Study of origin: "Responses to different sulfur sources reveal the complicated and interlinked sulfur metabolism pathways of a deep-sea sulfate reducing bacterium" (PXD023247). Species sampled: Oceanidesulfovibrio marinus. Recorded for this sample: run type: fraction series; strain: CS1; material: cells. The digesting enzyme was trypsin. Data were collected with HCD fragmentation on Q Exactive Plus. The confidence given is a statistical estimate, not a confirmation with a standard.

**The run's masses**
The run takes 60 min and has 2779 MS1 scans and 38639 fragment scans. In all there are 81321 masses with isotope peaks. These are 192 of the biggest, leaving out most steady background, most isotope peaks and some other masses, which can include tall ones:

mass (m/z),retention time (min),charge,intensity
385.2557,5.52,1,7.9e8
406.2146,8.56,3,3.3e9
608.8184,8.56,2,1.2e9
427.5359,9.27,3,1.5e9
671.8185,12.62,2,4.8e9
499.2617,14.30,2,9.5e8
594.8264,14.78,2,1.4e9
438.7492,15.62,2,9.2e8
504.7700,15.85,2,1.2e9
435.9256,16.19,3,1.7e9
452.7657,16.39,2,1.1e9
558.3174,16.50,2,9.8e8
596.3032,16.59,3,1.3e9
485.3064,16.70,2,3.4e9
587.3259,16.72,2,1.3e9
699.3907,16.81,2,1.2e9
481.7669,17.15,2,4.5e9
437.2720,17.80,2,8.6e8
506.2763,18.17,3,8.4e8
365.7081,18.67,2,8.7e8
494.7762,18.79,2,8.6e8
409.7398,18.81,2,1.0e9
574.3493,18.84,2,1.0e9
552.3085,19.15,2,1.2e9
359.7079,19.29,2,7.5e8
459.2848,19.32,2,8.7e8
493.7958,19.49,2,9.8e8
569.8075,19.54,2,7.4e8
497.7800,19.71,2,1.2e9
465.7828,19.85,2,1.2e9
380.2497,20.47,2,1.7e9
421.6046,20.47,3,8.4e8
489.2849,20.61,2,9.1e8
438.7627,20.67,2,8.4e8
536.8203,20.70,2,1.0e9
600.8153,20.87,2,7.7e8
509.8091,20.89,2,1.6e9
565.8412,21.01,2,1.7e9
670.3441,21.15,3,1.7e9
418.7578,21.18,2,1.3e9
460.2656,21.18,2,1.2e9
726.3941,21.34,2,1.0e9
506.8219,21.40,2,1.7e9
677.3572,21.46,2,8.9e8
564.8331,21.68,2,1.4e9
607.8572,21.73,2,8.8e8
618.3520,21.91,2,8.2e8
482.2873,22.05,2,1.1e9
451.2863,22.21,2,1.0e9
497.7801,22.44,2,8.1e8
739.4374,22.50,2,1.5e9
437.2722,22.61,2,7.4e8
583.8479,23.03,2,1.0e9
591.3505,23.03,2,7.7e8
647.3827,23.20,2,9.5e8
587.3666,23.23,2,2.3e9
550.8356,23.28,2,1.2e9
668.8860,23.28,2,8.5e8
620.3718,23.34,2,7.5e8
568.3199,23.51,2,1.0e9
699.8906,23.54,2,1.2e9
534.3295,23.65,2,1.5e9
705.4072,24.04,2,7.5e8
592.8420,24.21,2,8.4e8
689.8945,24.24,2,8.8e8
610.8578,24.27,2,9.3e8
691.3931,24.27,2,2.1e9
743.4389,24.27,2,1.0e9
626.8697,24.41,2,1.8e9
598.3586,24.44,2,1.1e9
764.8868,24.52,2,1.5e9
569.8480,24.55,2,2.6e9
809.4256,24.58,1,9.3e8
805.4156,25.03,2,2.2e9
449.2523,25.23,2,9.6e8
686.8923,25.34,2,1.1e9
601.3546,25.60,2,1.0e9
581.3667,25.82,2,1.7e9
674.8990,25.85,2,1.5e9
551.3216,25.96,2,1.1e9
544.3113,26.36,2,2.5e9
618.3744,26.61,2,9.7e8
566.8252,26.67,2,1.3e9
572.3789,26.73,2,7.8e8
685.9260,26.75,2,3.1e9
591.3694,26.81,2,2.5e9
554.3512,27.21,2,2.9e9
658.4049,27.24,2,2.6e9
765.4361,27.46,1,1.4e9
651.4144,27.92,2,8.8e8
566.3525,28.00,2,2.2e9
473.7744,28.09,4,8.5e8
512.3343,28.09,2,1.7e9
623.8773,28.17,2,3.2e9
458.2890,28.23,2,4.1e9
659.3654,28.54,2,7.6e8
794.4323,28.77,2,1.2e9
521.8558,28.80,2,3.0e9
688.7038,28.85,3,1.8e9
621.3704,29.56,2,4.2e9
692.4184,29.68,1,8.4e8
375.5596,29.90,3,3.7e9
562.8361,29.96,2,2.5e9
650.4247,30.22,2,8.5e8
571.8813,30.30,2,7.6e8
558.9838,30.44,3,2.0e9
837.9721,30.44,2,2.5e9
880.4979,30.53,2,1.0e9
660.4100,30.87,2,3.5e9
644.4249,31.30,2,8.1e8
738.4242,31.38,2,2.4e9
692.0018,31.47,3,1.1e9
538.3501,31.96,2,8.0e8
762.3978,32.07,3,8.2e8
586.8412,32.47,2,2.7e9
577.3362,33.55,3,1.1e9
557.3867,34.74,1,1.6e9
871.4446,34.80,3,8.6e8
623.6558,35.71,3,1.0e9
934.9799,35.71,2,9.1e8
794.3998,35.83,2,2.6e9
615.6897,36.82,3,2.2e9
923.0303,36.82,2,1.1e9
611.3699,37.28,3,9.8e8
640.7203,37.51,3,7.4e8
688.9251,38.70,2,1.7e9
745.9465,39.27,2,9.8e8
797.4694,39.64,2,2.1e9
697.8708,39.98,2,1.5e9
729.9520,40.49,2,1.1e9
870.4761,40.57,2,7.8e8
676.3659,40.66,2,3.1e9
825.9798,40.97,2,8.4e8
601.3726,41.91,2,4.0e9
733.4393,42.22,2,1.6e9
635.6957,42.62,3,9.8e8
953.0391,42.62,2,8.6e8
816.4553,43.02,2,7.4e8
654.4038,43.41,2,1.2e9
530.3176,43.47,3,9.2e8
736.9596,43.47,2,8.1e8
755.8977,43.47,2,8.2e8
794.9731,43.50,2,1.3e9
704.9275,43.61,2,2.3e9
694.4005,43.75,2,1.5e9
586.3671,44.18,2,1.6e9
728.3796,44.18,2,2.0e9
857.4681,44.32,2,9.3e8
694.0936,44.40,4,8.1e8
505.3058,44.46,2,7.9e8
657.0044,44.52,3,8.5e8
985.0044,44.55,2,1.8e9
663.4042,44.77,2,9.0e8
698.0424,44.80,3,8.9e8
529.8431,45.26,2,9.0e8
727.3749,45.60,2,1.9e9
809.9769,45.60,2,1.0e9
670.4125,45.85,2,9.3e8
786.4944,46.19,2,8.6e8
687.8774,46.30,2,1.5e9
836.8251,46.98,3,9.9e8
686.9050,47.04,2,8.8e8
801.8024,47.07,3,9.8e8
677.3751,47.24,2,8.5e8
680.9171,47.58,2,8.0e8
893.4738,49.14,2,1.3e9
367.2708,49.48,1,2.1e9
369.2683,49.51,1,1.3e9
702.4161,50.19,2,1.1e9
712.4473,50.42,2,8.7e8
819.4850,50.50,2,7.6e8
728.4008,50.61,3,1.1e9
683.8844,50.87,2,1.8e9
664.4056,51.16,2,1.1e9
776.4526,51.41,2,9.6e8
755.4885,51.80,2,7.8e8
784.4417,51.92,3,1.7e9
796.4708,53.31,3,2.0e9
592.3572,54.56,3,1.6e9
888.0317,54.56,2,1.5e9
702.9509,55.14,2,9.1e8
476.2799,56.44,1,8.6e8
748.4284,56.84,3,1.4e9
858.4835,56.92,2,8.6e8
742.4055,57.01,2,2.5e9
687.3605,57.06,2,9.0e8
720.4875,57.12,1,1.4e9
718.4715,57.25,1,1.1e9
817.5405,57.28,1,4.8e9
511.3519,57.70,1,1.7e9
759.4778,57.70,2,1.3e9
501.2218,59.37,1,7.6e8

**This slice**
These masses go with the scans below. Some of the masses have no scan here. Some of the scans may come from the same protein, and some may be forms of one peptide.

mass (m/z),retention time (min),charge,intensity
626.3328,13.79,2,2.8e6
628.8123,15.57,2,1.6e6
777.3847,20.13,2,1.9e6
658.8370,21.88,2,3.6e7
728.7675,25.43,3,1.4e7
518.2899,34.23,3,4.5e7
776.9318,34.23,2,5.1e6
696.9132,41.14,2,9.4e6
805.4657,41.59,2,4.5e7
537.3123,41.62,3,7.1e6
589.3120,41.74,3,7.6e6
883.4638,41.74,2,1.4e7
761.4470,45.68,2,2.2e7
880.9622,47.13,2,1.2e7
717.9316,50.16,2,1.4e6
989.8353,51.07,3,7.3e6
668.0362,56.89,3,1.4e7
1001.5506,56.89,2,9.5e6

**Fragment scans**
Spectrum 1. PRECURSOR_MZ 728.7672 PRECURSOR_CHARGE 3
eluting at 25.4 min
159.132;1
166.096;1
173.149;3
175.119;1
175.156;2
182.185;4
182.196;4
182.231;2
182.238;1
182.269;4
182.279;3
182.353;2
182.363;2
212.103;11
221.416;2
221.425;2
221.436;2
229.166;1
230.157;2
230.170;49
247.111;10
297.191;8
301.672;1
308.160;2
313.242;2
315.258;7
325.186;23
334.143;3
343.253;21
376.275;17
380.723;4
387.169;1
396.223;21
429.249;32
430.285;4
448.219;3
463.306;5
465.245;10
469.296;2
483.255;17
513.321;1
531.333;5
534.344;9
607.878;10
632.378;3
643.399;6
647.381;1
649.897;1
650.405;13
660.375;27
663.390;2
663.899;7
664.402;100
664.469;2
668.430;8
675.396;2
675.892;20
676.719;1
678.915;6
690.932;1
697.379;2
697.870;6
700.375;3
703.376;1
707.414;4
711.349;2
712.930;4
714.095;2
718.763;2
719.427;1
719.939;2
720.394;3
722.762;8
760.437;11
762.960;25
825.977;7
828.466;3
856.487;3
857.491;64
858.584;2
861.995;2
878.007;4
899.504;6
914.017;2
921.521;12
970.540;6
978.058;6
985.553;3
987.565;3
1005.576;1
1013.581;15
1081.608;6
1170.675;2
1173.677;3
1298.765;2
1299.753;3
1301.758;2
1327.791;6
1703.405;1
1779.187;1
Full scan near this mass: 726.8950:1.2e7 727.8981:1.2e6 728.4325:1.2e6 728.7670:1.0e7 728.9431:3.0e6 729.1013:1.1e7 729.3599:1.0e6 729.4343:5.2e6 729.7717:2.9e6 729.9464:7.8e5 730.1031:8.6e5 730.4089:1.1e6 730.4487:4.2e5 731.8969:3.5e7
Fragment annotation: no assignments
Rank 1: not identified

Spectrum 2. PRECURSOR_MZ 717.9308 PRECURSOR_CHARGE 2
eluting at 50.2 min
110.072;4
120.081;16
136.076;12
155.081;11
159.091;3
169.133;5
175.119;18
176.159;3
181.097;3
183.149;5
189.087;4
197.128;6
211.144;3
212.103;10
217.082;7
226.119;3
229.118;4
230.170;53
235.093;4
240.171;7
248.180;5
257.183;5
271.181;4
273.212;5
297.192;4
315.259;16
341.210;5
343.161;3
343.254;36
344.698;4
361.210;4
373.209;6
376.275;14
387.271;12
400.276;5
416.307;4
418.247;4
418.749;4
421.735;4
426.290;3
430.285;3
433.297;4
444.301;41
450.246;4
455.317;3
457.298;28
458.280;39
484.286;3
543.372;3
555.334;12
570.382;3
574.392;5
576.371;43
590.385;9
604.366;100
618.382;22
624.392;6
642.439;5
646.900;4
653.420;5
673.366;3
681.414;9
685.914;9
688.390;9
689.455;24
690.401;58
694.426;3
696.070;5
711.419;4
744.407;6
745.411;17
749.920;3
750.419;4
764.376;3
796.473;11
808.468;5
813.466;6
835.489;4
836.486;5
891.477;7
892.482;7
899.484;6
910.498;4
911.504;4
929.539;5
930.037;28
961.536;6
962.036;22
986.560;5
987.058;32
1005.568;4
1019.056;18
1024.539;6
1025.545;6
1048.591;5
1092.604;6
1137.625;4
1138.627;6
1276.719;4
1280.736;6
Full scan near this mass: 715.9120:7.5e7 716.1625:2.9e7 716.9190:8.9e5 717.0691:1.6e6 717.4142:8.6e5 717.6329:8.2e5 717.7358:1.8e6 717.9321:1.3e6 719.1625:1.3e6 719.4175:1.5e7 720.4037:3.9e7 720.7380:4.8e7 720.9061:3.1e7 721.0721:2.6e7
Fragment annotation: 230.17 -> tag ion, 343.25 -> b1, 175.12 -> y1, 315.26 -> a1, 136.08 -> Y immonium, 387.27 -> y3, 892.48 -> y7, 1092.60 -> y9, 1048.59 -> b7, 642.44 -> b4, 1005.57 -> y8, 430.29 -> b2, 543.37 -> b3, 484.29 -> y4-H2O
Rank 1: [TMT6plex]-LSLVYQDLVR
Assignment confidence: very likely, 90%
From: Cell division protein FtsQ (DQK91_02020, A0A6P1ZQ72)

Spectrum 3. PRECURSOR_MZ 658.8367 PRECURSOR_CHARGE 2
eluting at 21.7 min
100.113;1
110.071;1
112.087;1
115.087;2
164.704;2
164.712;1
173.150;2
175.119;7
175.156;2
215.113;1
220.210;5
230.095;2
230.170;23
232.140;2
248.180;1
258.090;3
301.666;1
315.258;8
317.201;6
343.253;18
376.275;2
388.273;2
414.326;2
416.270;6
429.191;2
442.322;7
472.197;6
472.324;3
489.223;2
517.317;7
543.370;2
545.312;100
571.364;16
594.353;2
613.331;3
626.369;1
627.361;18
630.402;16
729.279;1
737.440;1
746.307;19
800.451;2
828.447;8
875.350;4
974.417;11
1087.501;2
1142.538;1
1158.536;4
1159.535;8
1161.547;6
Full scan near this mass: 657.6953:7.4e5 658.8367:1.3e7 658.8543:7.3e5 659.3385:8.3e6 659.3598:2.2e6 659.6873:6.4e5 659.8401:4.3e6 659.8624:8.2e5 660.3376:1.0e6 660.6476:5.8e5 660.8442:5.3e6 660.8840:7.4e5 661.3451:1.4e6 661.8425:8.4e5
Fragment annotation: 230.17 -> tag ion, 746.31 -> y6, 343.25 -> b1, 571.36 -> b3, 974.42 -> y8, 315.26 -> a1, 828.45 -> b5, 175.12 -> y1, 442.32 -> b2, 472.20 -> y4-NH3, 875.35 -> y7, 489.22 -> y4, 232.14 -> y2, 543.37 -> a3, 414.33 -> a2, 800.45 -> a5, 729.28 -> y6-NH3, 112.09 -> R-NH3 immonium, 215.11 -> y2-NH3
Rank 1: [TMT6plex]-IVEPC[Carbamidomethyl]PC[Carbamidomethyl]GR
Assignment confidence: near certain, 99%
From: Phenylacetate-coenzyme A ligase (E8L03_09840, A0ABX6NHX0)

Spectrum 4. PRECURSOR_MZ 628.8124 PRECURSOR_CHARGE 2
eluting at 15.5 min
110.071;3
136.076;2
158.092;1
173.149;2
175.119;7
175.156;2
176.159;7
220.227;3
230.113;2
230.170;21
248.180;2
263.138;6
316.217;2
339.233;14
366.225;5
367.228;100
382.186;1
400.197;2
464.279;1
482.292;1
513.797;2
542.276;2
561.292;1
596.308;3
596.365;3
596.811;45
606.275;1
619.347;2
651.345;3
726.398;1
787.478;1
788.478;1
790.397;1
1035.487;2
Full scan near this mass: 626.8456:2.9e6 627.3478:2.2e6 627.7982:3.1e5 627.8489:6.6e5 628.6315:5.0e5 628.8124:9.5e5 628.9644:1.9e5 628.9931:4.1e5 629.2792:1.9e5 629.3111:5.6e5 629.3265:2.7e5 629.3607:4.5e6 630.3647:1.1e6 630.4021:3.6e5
Fragment annotation: 596.81 -> precursor-CH4SO 2+, 230.17 -> tag ion, 175.12 -> y1, 651.35 -> y5, 542.28 -> b3-CH4SO, 136.08 -> Y immonium, 316.22 -> a1, 726.40 -> b5-CH4SO, 158.09 -> y1-NH3, 790.40 -> b5, 606.28 -> b3
Rank 1: [TMT6plex]-NM[Oxidation]DALYER
Assignment confidence: very likely, 90%
From: TrkA family potassium uptake protein (E8L03_18615, A0ABX6NMF7)

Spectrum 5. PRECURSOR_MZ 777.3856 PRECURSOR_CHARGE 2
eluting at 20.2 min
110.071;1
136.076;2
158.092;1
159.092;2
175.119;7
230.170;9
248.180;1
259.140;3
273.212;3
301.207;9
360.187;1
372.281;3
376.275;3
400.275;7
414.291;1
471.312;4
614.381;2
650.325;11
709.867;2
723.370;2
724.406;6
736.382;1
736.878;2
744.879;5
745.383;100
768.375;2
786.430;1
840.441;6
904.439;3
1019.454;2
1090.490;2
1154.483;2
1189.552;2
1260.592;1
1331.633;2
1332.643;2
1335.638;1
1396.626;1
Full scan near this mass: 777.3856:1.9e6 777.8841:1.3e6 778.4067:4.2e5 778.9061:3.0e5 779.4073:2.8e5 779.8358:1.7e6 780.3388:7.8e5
Fragment annotation: 745.38 -> precursor-CH4SO 2+, 650.33 -> y5, 301.21 -> b1, 230.17 -> tag ion, 175.12 -> y1, 400.28 -> b2, 840.44 -> b7-CH4SO, 471.31 -> b3, 904.44 -> b7, 273.21 -> a1, 372.28 -> a2, 259.14 -> y2-NH3, 1090.49 -> y10-CH4SO, 768.38 -> precursor-H2O 2+, 159.09 -> W immonium, 1189.55 -> y11-CH4SO, 1019.45 -> y9-CH4SO, 1154.48 -> y10, 158.09 -> y1-NH3, 1260.59 -> b10-H2O, 360.19 -> y3-NH3
Rank 1: [TMT6plex]-AVAGNM[Oxidation]DSWTTR
Assignment confidence: very likely, 90%
From: Phosphoesterase (DQK91_00190, A0A6P1ZPF0)

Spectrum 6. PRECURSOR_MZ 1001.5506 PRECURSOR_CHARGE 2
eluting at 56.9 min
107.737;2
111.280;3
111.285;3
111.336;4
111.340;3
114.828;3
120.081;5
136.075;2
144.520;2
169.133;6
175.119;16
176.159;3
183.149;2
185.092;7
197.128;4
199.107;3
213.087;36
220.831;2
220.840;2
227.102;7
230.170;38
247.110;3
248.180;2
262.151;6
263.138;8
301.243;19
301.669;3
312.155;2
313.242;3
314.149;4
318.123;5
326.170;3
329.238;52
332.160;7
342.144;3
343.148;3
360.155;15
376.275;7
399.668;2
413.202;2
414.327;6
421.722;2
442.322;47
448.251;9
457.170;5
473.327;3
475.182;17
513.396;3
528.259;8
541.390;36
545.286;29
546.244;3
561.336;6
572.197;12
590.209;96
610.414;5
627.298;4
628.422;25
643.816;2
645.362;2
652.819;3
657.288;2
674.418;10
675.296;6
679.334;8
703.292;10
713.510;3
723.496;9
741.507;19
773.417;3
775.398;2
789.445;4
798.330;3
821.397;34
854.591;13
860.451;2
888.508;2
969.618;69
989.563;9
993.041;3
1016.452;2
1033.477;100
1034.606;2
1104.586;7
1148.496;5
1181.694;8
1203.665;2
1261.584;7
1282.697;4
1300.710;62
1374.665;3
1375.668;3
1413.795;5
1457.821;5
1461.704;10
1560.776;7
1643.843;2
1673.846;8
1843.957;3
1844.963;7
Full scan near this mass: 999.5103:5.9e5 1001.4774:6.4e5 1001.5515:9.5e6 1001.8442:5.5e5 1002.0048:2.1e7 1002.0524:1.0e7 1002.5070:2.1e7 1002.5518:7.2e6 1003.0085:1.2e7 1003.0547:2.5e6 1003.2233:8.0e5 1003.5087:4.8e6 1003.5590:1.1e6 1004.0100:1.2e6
Fragment annotation: 1033.48 -> y8, 969.62 -> b7, 329.24 -> b1, 442.32 -> b2, 230.17 -> tag ion, 213.09 -> DP internal, 541.39 -> b3, 821.40 -> y6, 545.29 -> y4, 628.42 -> b4, 741.51 -> b5, 301.24 -> a1, 475.18 -> DPDF internal, 175.12 -> y1, 360.16 -> PDF internal, 854.59 -> b6, 1461.70 -> y12, 723.50 -> b5-H2O, 1181.69 -> b9, 528.26 -> y4-NH3, 1673.85 -> y14, 1560.78 -> y13, 185.09 -> DP-CO internal, 1261.58 -> y10, 227.10 -> EP internal, 414.33 -> a2, 1148.50 -> y9, 120.08 -> F immonium, 318.12 -> y2-NH3, 610.41 -> b4-H2O, 713.51 -> a5, 513.40 -> a3, 1375.67 -> y11 13C, 326.17 -> IDP internal, 1374.67 -> y11, 993.04 -> precursor-NH3 2+, 199.11 -> EP-CO internal, 1016.45 -> y8-NH3
Rank 1: [TMT6plex]-VIVSIIDPDFEPIC[Carbamidomethyl]R
Assignment confidence: near certain, 99%
From: TrkA family potassium uptake protein (E8L03_18615, A0ABX6NMF7)

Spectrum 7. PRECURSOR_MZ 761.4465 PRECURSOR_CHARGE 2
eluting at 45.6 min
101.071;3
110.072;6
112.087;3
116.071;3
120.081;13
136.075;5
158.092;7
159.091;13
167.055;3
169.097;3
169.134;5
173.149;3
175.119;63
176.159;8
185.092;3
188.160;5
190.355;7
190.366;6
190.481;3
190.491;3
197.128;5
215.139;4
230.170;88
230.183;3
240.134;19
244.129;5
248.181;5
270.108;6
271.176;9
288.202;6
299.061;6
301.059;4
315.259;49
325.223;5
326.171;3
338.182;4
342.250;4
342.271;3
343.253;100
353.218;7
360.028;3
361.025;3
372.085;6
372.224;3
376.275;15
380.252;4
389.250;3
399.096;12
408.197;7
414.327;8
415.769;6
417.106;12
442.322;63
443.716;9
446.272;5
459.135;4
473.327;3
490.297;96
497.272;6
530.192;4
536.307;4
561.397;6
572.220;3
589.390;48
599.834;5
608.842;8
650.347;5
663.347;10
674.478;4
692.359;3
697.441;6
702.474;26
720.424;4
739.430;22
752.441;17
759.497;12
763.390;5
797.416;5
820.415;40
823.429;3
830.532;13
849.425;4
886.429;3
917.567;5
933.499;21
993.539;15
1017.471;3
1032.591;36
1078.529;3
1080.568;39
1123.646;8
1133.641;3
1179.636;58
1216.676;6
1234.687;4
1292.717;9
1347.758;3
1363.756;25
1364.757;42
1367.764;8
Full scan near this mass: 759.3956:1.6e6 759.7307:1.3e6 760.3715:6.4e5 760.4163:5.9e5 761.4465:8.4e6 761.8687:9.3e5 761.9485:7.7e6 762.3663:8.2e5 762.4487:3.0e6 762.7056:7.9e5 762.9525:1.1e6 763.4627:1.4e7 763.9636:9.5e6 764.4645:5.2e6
Fragment annotation: 343.25 -> b1, 490.30 -> y4, 230.17 -> tag ion, 442.32 -> b2, 175.12 -> y1, 1179.64 -> y11, 315.26 -> a1, 589.39 -> b3, 820.42 -> y8, 1080.57 -> y10, 1032.59 -> b8, 702.47 -> b4, 933.50 -> y9, 752.44 -> precursor-H2O 2+, 120.08 -> F immonium, 830.53 -> b6, 759.50 -> b5, 271.18 -> y2-NH3, 414.33 -> a2, 158.09 -> y1-NH3, 288.20 -> y2, 1216.68 -> b10-H2O, 561.40 -> a3, 763.39 -> y7, 197.13 -> TI-H2O internal, 917.57 -> b7, 1234.69 -> b10, 674.48 -> a4, 215.14 -> TI internal, 372.22 -> y3-NH3, 389.25 -> y3, 112.09 -> R-NH3 immonium, 1133.64 -> b9, 692.36 -> y6
Rank 1: [TMT6plex]-IVFIGASDTTIR
Assignment confidence: near certain, 99%
From: TrkA family potassium uptake protein (E8L03_18615, A0ABX6NMF7)
Likely co-fragmented peptide: [TMT6plex]-EHFDGAMWTQWPVEYR (3+), giving 338.18 -> y2, 663.35 -> y5, 849.43 -> y6, 886.43 -> b6, 1017.47 -> b7, 1078.53 -> y8

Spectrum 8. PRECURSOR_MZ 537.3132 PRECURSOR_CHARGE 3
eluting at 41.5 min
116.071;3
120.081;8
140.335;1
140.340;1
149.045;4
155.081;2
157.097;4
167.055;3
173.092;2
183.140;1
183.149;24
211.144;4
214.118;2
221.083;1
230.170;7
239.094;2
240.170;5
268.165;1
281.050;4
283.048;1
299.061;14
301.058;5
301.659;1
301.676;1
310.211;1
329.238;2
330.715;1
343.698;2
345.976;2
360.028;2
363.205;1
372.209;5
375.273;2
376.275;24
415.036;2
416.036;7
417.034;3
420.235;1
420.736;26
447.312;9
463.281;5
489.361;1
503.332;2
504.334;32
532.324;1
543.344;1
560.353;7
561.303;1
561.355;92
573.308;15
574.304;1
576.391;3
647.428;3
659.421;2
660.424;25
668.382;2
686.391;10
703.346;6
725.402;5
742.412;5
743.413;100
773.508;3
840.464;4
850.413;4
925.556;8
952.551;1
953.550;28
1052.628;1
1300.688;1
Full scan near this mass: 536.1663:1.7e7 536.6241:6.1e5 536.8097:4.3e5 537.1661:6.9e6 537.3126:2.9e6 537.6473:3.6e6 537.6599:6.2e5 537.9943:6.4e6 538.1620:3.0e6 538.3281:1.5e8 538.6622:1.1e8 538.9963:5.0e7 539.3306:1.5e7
Fragment annotation: 376.28 -> y1, 120.08 -> F immonium, 230.17 -> tag ion, 703.35 -> b4, 850.41 -> b5, 576.39 -> y3, 647.43 -> y4, 489.36 -> y2, 574.30 -> b3
Rank 1: [TMT6plex]-ESQEFLASLK[TMT6plex]
Assignment confidence: very likely, 90%
From: Phenylacetate-coenzyme A ligase (E8L03_09840, A0ABX6NHX0)

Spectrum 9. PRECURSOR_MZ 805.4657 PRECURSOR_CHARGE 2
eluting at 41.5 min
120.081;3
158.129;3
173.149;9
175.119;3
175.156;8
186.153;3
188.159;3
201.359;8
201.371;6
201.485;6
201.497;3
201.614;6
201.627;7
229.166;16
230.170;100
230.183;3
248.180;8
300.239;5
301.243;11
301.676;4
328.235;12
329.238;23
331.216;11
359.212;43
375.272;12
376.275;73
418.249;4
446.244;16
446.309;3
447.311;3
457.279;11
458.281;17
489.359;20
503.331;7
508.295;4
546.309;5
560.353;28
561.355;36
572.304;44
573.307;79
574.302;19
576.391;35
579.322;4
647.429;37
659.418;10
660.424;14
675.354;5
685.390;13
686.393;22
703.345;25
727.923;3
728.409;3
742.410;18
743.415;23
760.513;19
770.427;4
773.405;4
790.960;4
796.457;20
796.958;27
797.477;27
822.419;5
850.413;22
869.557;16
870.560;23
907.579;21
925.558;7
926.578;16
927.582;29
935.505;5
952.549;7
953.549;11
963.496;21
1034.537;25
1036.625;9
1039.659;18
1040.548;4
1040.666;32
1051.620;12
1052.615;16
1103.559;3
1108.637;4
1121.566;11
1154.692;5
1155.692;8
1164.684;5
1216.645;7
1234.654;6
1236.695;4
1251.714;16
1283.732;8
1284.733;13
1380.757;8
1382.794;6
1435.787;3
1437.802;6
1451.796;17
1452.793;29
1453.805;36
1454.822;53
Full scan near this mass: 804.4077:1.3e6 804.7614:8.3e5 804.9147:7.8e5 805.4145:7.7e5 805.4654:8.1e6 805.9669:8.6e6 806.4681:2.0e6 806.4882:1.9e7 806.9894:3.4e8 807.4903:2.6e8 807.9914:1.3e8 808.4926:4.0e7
Same neutral mass as scan 8, in a different charge state and at about the same time. Shared peaks include that scan's b3, b4, b5, y1, y2, y3 and y4.
Fragment annotation: 230.17 -> tag ion, 376.28 -> y1, 359.21 -> b1, 647.43 -> y4, 576.39 -> y3, 796.96 -> precursor-H2O 2+ 13C, 1034.54 -> b7, 703.35 -> b4, 850.41 -> b5, 963.50 -> b6, 907.58 -> y6, 796.46 -> precursor-H2O 2+, 489.36 -> y2, 574.30 -> b3, 760.51 -> y5, 1251.71 -> y9, 446.24 -> b2, 1121.57 -> b8, 331.22 -> a1, 1036.63 -> y7, 1216.65 -> b9-H2O, 1234.65 -> b9, 1164.68 -> y8, 546.31 -> a3, 822.42 -> a5, 675.35 -> a4, 935.51 -> a6, 418.25 -> a2, 1103.56 -> b8-H2O, 120.08 -> F immonium
Rank 1: [TMT6plex]-ESQEFLASLK[TMT6plex]
Assignment confidence: near certain, 99%
From: Phenylacetate-coenzyme A ligase (E8L03_09840, A0ABX6NHX0)

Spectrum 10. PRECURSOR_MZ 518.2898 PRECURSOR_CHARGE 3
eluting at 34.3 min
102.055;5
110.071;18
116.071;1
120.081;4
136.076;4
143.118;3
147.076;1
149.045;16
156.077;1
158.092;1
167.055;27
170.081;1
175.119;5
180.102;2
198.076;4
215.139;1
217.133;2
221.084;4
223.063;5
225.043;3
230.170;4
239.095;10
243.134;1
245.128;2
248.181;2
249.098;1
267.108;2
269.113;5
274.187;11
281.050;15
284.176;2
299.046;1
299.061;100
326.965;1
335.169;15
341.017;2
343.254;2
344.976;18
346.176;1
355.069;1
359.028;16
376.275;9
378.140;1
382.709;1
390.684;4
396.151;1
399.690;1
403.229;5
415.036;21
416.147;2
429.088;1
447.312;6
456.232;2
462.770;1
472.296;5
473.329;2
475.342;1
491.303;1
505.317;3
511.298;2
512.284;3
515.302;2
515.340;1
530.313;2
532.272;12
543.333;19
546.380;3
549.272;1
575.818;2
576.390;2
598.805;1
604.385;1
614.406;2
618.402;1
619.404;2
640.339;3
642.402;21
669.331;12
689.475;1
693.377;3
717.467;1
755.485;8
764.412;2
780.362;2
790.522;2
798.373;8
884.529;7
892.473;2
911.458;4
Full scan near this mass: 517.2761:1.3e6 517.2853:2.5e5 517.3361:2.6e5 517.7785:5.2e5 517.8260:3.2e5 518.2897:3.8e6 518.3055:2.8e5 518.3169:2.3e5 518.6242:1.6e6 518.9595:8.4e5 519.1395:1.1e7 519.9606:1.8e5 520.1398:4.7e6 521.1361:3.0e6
Fragment annotation: 642.40 -> b4, 543.33 -> b3, 110.07 -> H immonium, 335.17 -> y5 2+, 532.27 -> y4, 669.33 -> y5, 274.19 -> y2, 755.49 -> b5, 798.37 -> y6, 884.53 -> b6, 175.12 -> y1, 102.06 -> E immonium, 472.30 -> b2, 403.23 -> y3, 230.17 -> tag ion, 390.68 -> y6-H2O 2+, 911.46 -> y7, 512.28 -> precursor-H2O 3+, 640.34 -> b9 2+, 511.30 -> b7 2+, 343.25 -> b1, 456.23 -> y7 2+, 780.36 -> y6-H2O, 575.82 -> b8 2+, 614.41 -> a4, 399.69 -> y6 2+, 158.09 -> y1-NH3, 515.34 -> a3, 378.14 -> EHE-H2O internal, 396.15 -> EHE internal
Rank 1: [TMT6plex]-LEAVLEHEEVR
Assignment confidence: near certain, 99%
From: Ribbon-helix-helix protein, CopG family (E8L03_20700, A0ABX6NKP5)
Likely co-fragmented peptide: [TMT6plex]-AAGTYAQLVAK[TMT6plex] (3+), giving 376.28 -> y1, 447.31 -> y2, 530.31 -> b4, 546.38 -> y3, 693.38 -> b5, 764.41 -> b6, 892.47 -> b7

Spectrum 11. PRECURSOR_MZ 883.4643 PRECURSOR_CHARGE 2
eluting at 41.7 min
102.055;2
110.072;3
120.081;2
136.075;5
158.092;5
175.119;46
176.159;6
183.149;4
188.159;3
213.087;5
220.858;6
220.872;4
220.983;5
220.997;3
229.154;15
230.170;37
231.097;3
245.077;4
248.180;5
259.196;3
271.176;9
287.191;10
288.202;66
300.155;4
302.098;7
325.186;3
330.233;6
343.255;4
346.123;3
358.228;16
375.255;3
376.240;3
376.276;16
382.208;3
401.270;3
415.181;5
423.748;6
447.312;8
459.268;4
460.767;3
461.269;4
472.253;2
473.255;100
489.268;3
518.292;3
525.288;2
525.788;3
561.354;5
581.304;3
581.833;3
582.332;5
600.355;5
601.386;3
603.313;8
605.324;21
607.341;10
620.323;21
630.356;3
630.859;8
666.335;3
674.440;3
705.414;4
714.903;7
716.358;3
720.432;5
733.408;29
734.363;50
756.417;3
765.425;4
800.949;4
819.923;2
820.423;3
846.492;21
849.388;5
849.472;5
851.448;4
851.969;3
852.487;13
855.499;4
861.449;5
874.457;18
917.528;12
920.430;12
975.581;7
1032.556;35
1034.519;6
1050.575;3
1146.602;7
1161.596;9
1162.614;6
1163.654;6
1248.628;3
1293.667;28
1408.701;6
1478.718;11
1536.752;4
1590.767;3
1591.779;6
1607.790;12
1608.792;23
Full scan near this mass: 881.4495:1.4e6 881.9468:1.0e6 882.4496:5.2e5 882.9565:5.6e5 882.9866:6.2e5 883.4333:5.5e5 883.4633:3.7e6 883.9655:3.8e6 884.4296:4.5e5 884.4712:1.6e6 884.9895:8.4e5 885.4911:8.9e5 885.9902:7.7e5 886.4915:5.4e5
Fragment annotation: 473.26 -> b3, 288.20 -> y2, 734.36 -> y6, 175.12 -> y1, 230.17 -> tag ion, 1032.56 -> b8, 733.41 -> b5, 1293.67 -> y11, 620.32 -> b4, 846.49 -> b6, 605.32 -> y5, 874.46 -> precursor-H2O 2+, 358.23 -> b2, 920.43 -> y8, 917.53 -> b7, 1478.72 -> b12, 287.19 -> b1, 271.18 -> y2-NH3, 1161.60 -> b9, 1146.60 -> y10, 330.23 -> a2, 1408.70 -> y12, 158.09 -> y1-NH3, 213.09 -> TE-H2O internal, 849.39 -> y7, 705.41 -> a5, 300.16 -> LAD internal, 245.08 -> DE internal, 1248.63 -> b10, 518.29 -> y4, 489.27 -> DFIL internal, 231.10 -> TE internal, 259.20 -> a1, 716.36 -> y6-H2O, 102.06 -> E immonium, 120.08 -> F immonium
Rank 1: [TMT6plex]-GADFILADESTEIR
Assignment confidence: near certain, 99%
From: TrkA family potassium uptake protein (E8L03_18615, A0ABX6NMF7)

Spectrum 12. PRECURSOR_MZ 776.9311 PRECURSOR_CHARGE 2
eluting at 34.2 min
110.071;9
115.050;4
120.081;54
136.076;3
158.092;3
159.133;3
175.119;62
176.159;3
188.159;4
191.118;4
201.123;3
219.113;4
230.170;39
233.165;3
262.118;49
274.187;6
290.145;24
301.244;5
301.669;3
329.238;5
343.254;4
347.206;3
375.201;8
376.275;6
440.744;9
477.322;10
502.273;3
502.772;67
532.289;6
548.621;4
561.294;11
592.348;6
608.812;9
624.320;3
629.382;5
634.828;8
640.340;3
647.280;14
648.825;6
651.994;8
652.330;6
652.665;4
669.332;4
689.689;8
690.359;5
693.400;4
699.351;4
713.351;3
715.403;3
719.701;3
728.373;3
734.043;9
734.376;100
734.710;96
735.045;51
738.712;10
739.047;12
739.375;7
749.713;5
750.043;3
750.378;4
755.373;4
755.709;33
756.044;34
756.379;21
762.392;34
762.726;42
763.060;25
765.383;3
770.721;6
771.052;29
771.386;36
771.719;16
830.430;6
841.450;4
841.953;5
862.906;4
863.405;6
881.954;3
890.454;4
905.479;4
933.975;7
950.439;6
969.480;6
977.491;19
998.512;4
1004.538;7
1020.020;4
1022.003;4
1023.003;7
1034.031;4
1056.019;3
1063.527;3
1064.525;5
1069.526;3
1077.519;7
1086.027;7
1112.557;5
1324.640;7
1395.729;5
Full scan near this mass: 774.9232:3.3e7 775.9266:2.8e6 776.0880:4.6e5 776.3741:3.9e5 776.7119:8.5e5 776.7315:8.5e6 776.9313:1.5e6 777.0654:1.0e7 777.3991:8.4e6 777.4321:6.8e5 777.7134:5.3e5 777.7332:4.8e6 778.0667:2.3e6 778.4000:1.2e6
The same neutral mass as scan 10, in a different charge state and at about the same time. Shared peaks include scan 10's b1, b9 2+, y1, y2 and y5.
Fragment annotation: 175.12 -> y1, 230.17 -> tag ion, 110.07 -> H immonium, 274.19 -> y2, 343.25 -> b1, 669.33 -> y5, 640.34 -> b9 2+, 158.09 -> y1-NH3
Rank 1: [TMT6plex]-LEAVLEHEEVR
Assignment confidence: very likely, 90%
From: Ribbon-helix-helix protein, CopG family (E8L03_20700, A0ABX6NKP5)

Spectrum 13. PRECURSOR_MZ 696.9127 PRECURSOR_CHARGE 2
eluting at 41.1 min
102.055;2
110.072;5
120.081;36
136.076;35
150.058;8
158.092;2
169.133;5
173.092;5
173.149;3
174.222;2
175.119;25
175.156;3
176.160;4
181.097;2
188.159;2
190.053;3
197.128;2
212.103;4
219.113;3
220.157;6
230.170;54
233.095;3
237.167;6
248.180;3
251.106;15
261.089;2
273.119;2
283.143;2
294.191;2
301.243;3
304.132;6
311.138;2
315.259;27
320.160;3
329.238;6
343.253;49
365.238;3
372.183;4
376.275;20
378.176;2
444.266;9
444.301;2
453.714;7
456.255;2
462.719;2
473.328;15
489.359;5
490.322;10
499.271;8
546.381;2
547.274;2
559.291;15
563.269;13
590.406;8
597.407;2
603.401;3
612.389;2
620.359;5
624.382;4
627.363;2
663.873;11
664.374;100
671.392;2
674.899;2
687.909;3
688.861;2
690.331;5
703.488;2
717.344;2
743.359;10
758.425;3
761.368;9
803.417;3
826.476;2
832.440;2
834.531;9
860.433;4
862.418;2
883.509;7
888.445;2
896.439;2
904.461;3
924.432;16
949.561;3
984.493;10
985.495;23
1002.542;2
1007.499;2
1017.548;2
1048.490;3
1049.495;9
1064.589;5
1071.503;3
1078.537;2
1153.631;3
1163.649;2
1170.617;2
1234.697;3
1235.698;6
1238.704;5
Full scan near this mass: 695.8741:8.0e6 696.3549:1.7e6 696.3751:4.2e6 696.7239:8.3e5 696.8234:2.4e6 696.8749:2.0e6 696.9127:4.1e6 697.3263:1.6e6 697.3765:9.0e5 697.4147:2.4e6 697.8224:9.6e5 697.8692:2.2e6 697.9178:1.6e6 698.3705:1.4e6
Fragment annotation: 230.17 -> tag ion, 376.28 -> y1, 559.29 -> b3, 444.27 -> b2, 834.53 -> y5, 590.41 -> y3, 329.24 -> b1, 690.33 -> b4, 1064.59 -> y7, 489.36 -> y2, 949.56 -> y6, 803.42 -> b5, 301.24 -> a1, 687.91 -> precursor-H2O 2+, 904.46 -> b6, 703.49 -> y4, 1017.55 -> b7
Rank 1: [TMT6plex]-VDDMITIK[TMT6plex]
Assignment confidence: very likely, 90%
From: Phenylacetate-coenzyme A ligase (E8L03_09840, A0ABX6NHX0)

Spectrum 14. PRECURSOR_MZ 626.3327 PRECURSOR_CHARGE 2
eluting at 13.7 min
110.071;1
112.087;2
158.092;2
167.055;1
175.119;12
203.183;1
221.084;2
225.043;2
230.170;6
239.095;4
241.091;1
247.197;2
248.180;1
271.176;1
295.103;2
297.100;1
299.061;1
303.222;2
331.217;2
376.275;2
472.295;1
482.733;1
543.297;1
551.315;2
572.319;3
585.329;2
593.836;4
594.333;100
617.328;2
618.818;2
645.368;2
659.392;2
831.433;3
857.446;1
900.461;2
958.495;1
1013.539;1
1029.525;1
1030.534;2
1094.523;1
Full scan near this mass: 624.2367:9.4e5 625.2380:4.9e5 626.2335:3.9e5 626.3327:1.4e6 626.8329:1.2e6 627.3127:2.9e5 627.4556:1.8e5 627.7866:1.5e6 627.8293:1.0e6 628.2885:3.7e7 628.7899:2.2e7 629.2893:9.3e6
Fragment annotation: 594.33 -> precursor-CH4SO 2+, 175.12 -> y1, 230.17 -> tag ion, 303.22 -> a1, 617.33 -> precursor-H2O 2+, 331.22 -> b1, 158.09 -> y1-NH3, 645.37 -> y6, 900.46 -> b7-CH4SO, 112.09 -> R-NH3 immonium, 271.18 -> y2-NH3, 543.30 -> b3-CH4SO, 857.45 -> y8-CH4SO
Rank 1: [TMT6plex]-TM[Oxidation]EATNALR
Assignment confidence: very likely, 90%
From: 4Fe-4S dicluster domain-containing protein (E8L03_01060, A0ABX6NAI5)

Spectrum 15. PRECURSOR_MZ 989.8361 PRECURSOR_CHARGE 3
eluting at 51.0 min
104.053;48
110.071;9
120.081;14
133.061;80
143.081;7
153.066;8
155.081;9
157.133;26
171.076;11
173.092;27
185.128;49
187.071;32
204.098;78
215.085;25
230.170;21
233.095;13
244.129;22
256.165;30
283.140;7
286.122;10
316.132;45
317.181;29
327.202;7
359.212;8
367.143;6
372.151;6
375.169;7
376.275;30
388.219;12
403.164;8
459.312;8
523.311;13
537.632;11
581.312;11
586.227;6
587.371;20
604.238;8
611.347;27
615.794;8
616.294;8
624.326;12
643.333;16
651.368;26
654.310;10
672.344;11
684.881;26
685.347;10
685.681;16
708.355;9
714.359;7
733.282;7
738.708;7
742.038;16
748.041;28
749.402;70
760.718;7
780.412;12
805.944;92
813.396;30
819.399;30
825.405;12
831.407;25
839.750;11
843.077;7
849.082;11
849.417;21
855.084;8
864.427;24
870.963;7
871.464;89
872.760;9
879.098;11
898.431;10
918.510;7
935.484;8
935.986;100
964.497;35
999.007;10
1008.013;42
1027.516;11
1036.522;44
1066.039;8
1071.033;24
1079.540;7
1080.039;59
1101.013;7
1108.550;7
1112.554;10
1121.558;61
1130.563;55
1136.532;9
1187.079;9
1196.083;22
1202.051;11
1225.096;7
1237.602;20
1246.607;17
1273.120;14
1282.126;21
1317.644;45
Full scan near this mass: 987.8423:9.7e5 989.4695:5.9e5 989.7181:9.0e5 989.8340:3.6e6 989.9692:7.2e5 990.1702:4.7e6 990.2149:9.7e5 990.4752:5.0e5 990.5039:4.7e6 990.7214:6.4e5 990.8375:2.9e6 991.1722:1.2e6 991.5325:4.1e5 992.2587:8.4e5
Fragment annotation: no assignments
Rank 1: unidentified

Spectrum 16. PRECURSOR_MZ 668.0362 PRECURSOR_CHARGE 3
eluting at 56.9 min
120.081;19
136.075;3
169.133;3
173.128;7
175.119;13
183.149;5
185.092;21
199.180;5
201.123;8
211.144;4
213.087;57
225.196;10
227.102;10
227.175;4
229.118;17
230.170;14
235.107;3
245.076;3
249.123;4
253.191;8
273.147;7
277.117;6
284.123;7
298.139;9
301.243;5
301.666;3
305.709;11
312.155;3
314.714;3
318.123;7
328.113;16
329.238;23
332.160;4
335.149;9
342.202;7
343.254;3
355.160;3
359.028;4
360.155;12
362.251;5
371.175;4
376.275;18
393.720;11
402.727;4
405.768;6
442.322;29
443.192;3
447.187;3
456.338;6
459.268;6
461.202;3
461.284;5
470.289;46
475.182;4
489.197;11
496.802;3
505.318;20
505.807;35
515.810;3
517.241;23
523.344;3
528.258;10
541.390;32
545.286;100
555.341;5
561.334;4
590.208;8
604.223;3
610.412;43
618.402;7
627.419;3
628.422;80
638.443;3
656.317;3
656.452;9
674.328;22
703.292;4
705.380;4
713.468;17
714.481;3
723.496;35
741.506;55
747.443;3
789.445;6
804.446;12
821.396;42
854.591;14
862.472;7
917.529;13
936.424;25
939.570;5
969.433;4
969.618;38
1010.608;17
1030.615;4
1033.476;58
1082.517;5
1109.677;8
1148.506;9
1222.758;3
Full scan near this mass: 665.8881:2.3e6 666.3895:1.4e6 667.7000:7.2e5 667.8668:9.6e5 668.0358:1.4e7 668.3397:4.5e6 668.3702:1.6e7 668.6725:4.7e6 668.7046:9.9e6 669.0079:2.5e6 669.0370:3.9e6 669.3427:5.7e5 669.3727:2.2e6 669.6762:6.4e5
Same neutral mass as scan 6, in a different charge state and at about the same time. Shared peaks include scan 6's b5, b6, b7, y1, y4, y6, y8 and y9.
Fragment annotation: 545.29 -> y4, 628.42 -> b4, 1033.48 -> y8, 213.09 -> DP internal, 741.51 -> b5, 610.41 -> b4-H2O, 821.40 -> y6, 969.62 -> b7, 723.50 -> b5-H2O, 541.39 -> b3, 442.32 -> b2, 936.42 -> y7, 517.24 -> y8 2+, 329.24 -> b1, 674.33 -> y5, 185.09 -> DP-CO internal, 120.08 -> F immonium, 229.12 -> ID internal, 328.11 -> DPD internal, 230.17 -> tag ion, 854.59 -> b6, 175.12 -> y1, 360.16 -> PDF internal, 489.20 -> PDFE internal, 528.26 -> y4-NH3, 227.10 -> EP internal, 1148.51 -> y9, 335.15 -> y2, 201.12 -> SI internal, 273.15 -> y4 2+, 173.13 -> SI-CO internal, 342.20 -> IID internal, 318.12 -> y2-NH3, 277.12 -> FE internal, 199.18 -> II-CO internal, 301.24 -> a1, 183.15 -> PI-CO internal, 371.18 -> PIC[Carbamidomethyl] internal, 211.14 -> PI internal, 227.18 -> II internal, 475.18 -> DPDF internal, 249.12 -> FE-CO internal, 656.32 -> y5-H2O
Rank 1: [TMT6plex]-VIVSIIDPDFEPIC[Carbamidomethyl]R
Assignment confidence: near certain, 99%
From: TrkA family potassium uptake protein (E8L03_18615, A0ABX6NMF7)

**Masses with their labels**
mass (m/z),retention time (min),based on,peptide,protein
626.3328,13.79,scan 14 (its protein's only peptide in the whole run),[TMT6plex]-TM[Oxidation]EATNALR,4Fe-4S dicluster domain-containing protein (A0ABX6NAI5) (rests on one peptide)
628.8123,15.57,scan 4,[TMT6plex]-NM[Oxidation]DALYER,TrkA family potassium uptake protein (A0ABX6NMF7)
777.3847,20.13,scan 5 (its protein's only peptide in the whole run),[TMT6plex]-AVAGNM[Oxidation]DSWTTR,Phosphoesterase (A0A6P1ZPF0) (rests on one peptide)
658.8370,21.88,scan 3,[TMT6plex]-IVEPC[Carbamidomethyl]PC[Carbamidomethyl]GR,Phenylacetate-coenzyme A ligase (A0ABX6NHX0)
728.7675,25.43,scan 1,unassigned,-
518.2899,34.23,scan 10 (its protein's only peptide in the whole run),[TMT6plex]-LEAVLEHEEVR,"Ribbon-helix-helix protein, CopG family (A0ABX6NKP5) (rests on one peptide)"
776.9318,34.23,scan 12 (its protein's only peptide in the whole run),[TMT6plex]-LEAVLEHEEVR,"Ribbon-helix-helix protein, CopG family (A0ABX6NKP5) (rests on one peptide)"
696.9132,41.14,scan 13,[TMT6plex]-VDDMITIK[TMT6plex],Phenylacetate-coenzyme A ligase (A0ABX6NHX0)
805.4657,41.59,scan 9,[TMT6plex]-ESQEFLASLK[TMT6plex],Phenylacetate-coenzyme A ligase (A0ABX6NHX0)
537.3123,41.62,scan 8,[TMT6plex]-ESQEFLASLK[TMT6plex],Phenylacetate-coenzyme A ligase (A0ABX6NHX0)
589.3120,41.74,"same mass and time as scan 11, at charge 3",[TMT6plex]-GADFILADESTEIR,TrkA family potassium uptake protein (A0ABX6NMF7)
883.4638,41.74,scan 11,[TMT6plex]-GADFILADESTEIR,TrkA family potassium uptake protein (A0ABX6NMF7)
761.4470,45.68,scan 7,[TMT6plex]-IVFIGASDTTIR,TrkA family potassium uptake protein (A0ABX6NMF7)
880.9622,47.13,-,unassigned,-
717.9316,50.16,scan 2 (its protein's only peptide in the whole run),[TMT6plex]-LSLVYQDLVR,Cell division protein FtsQ (A0A6P1ZQ72) (rests on one peptide)
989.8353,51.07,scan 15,unassigned,-
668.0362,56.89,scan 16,[TMT6plex]-VIVSIIDPDFEPIC[Carbamidomethyl]R,TrkA family potassium uptake protein (A0ABX6NMF7)
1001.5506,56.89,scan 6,[TMT6plex]-VIVSIIDPDFEPIC[Carbamidomethyl]R,TrkA family potassium uptake protein (A0ABX6NMF7)

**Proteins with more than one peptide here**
- Scans 3, 8, 9 and 13: 3 peptides of Phenylacetate-coenzyme A ligase (E8L03_09840, A0ABX6NHX0). These scans cover residues 306-314, 326-333 and 387-396 of its 433 residues.
- Scans 4, 6, 7, 11 and 16: 4 peptides of TrkA family potassium uptake protein (E8L03_18615, A0ABX6NMF7). These scans cover residues 3-14, 94-108, 178-191 and 204-211 of its 221 residues.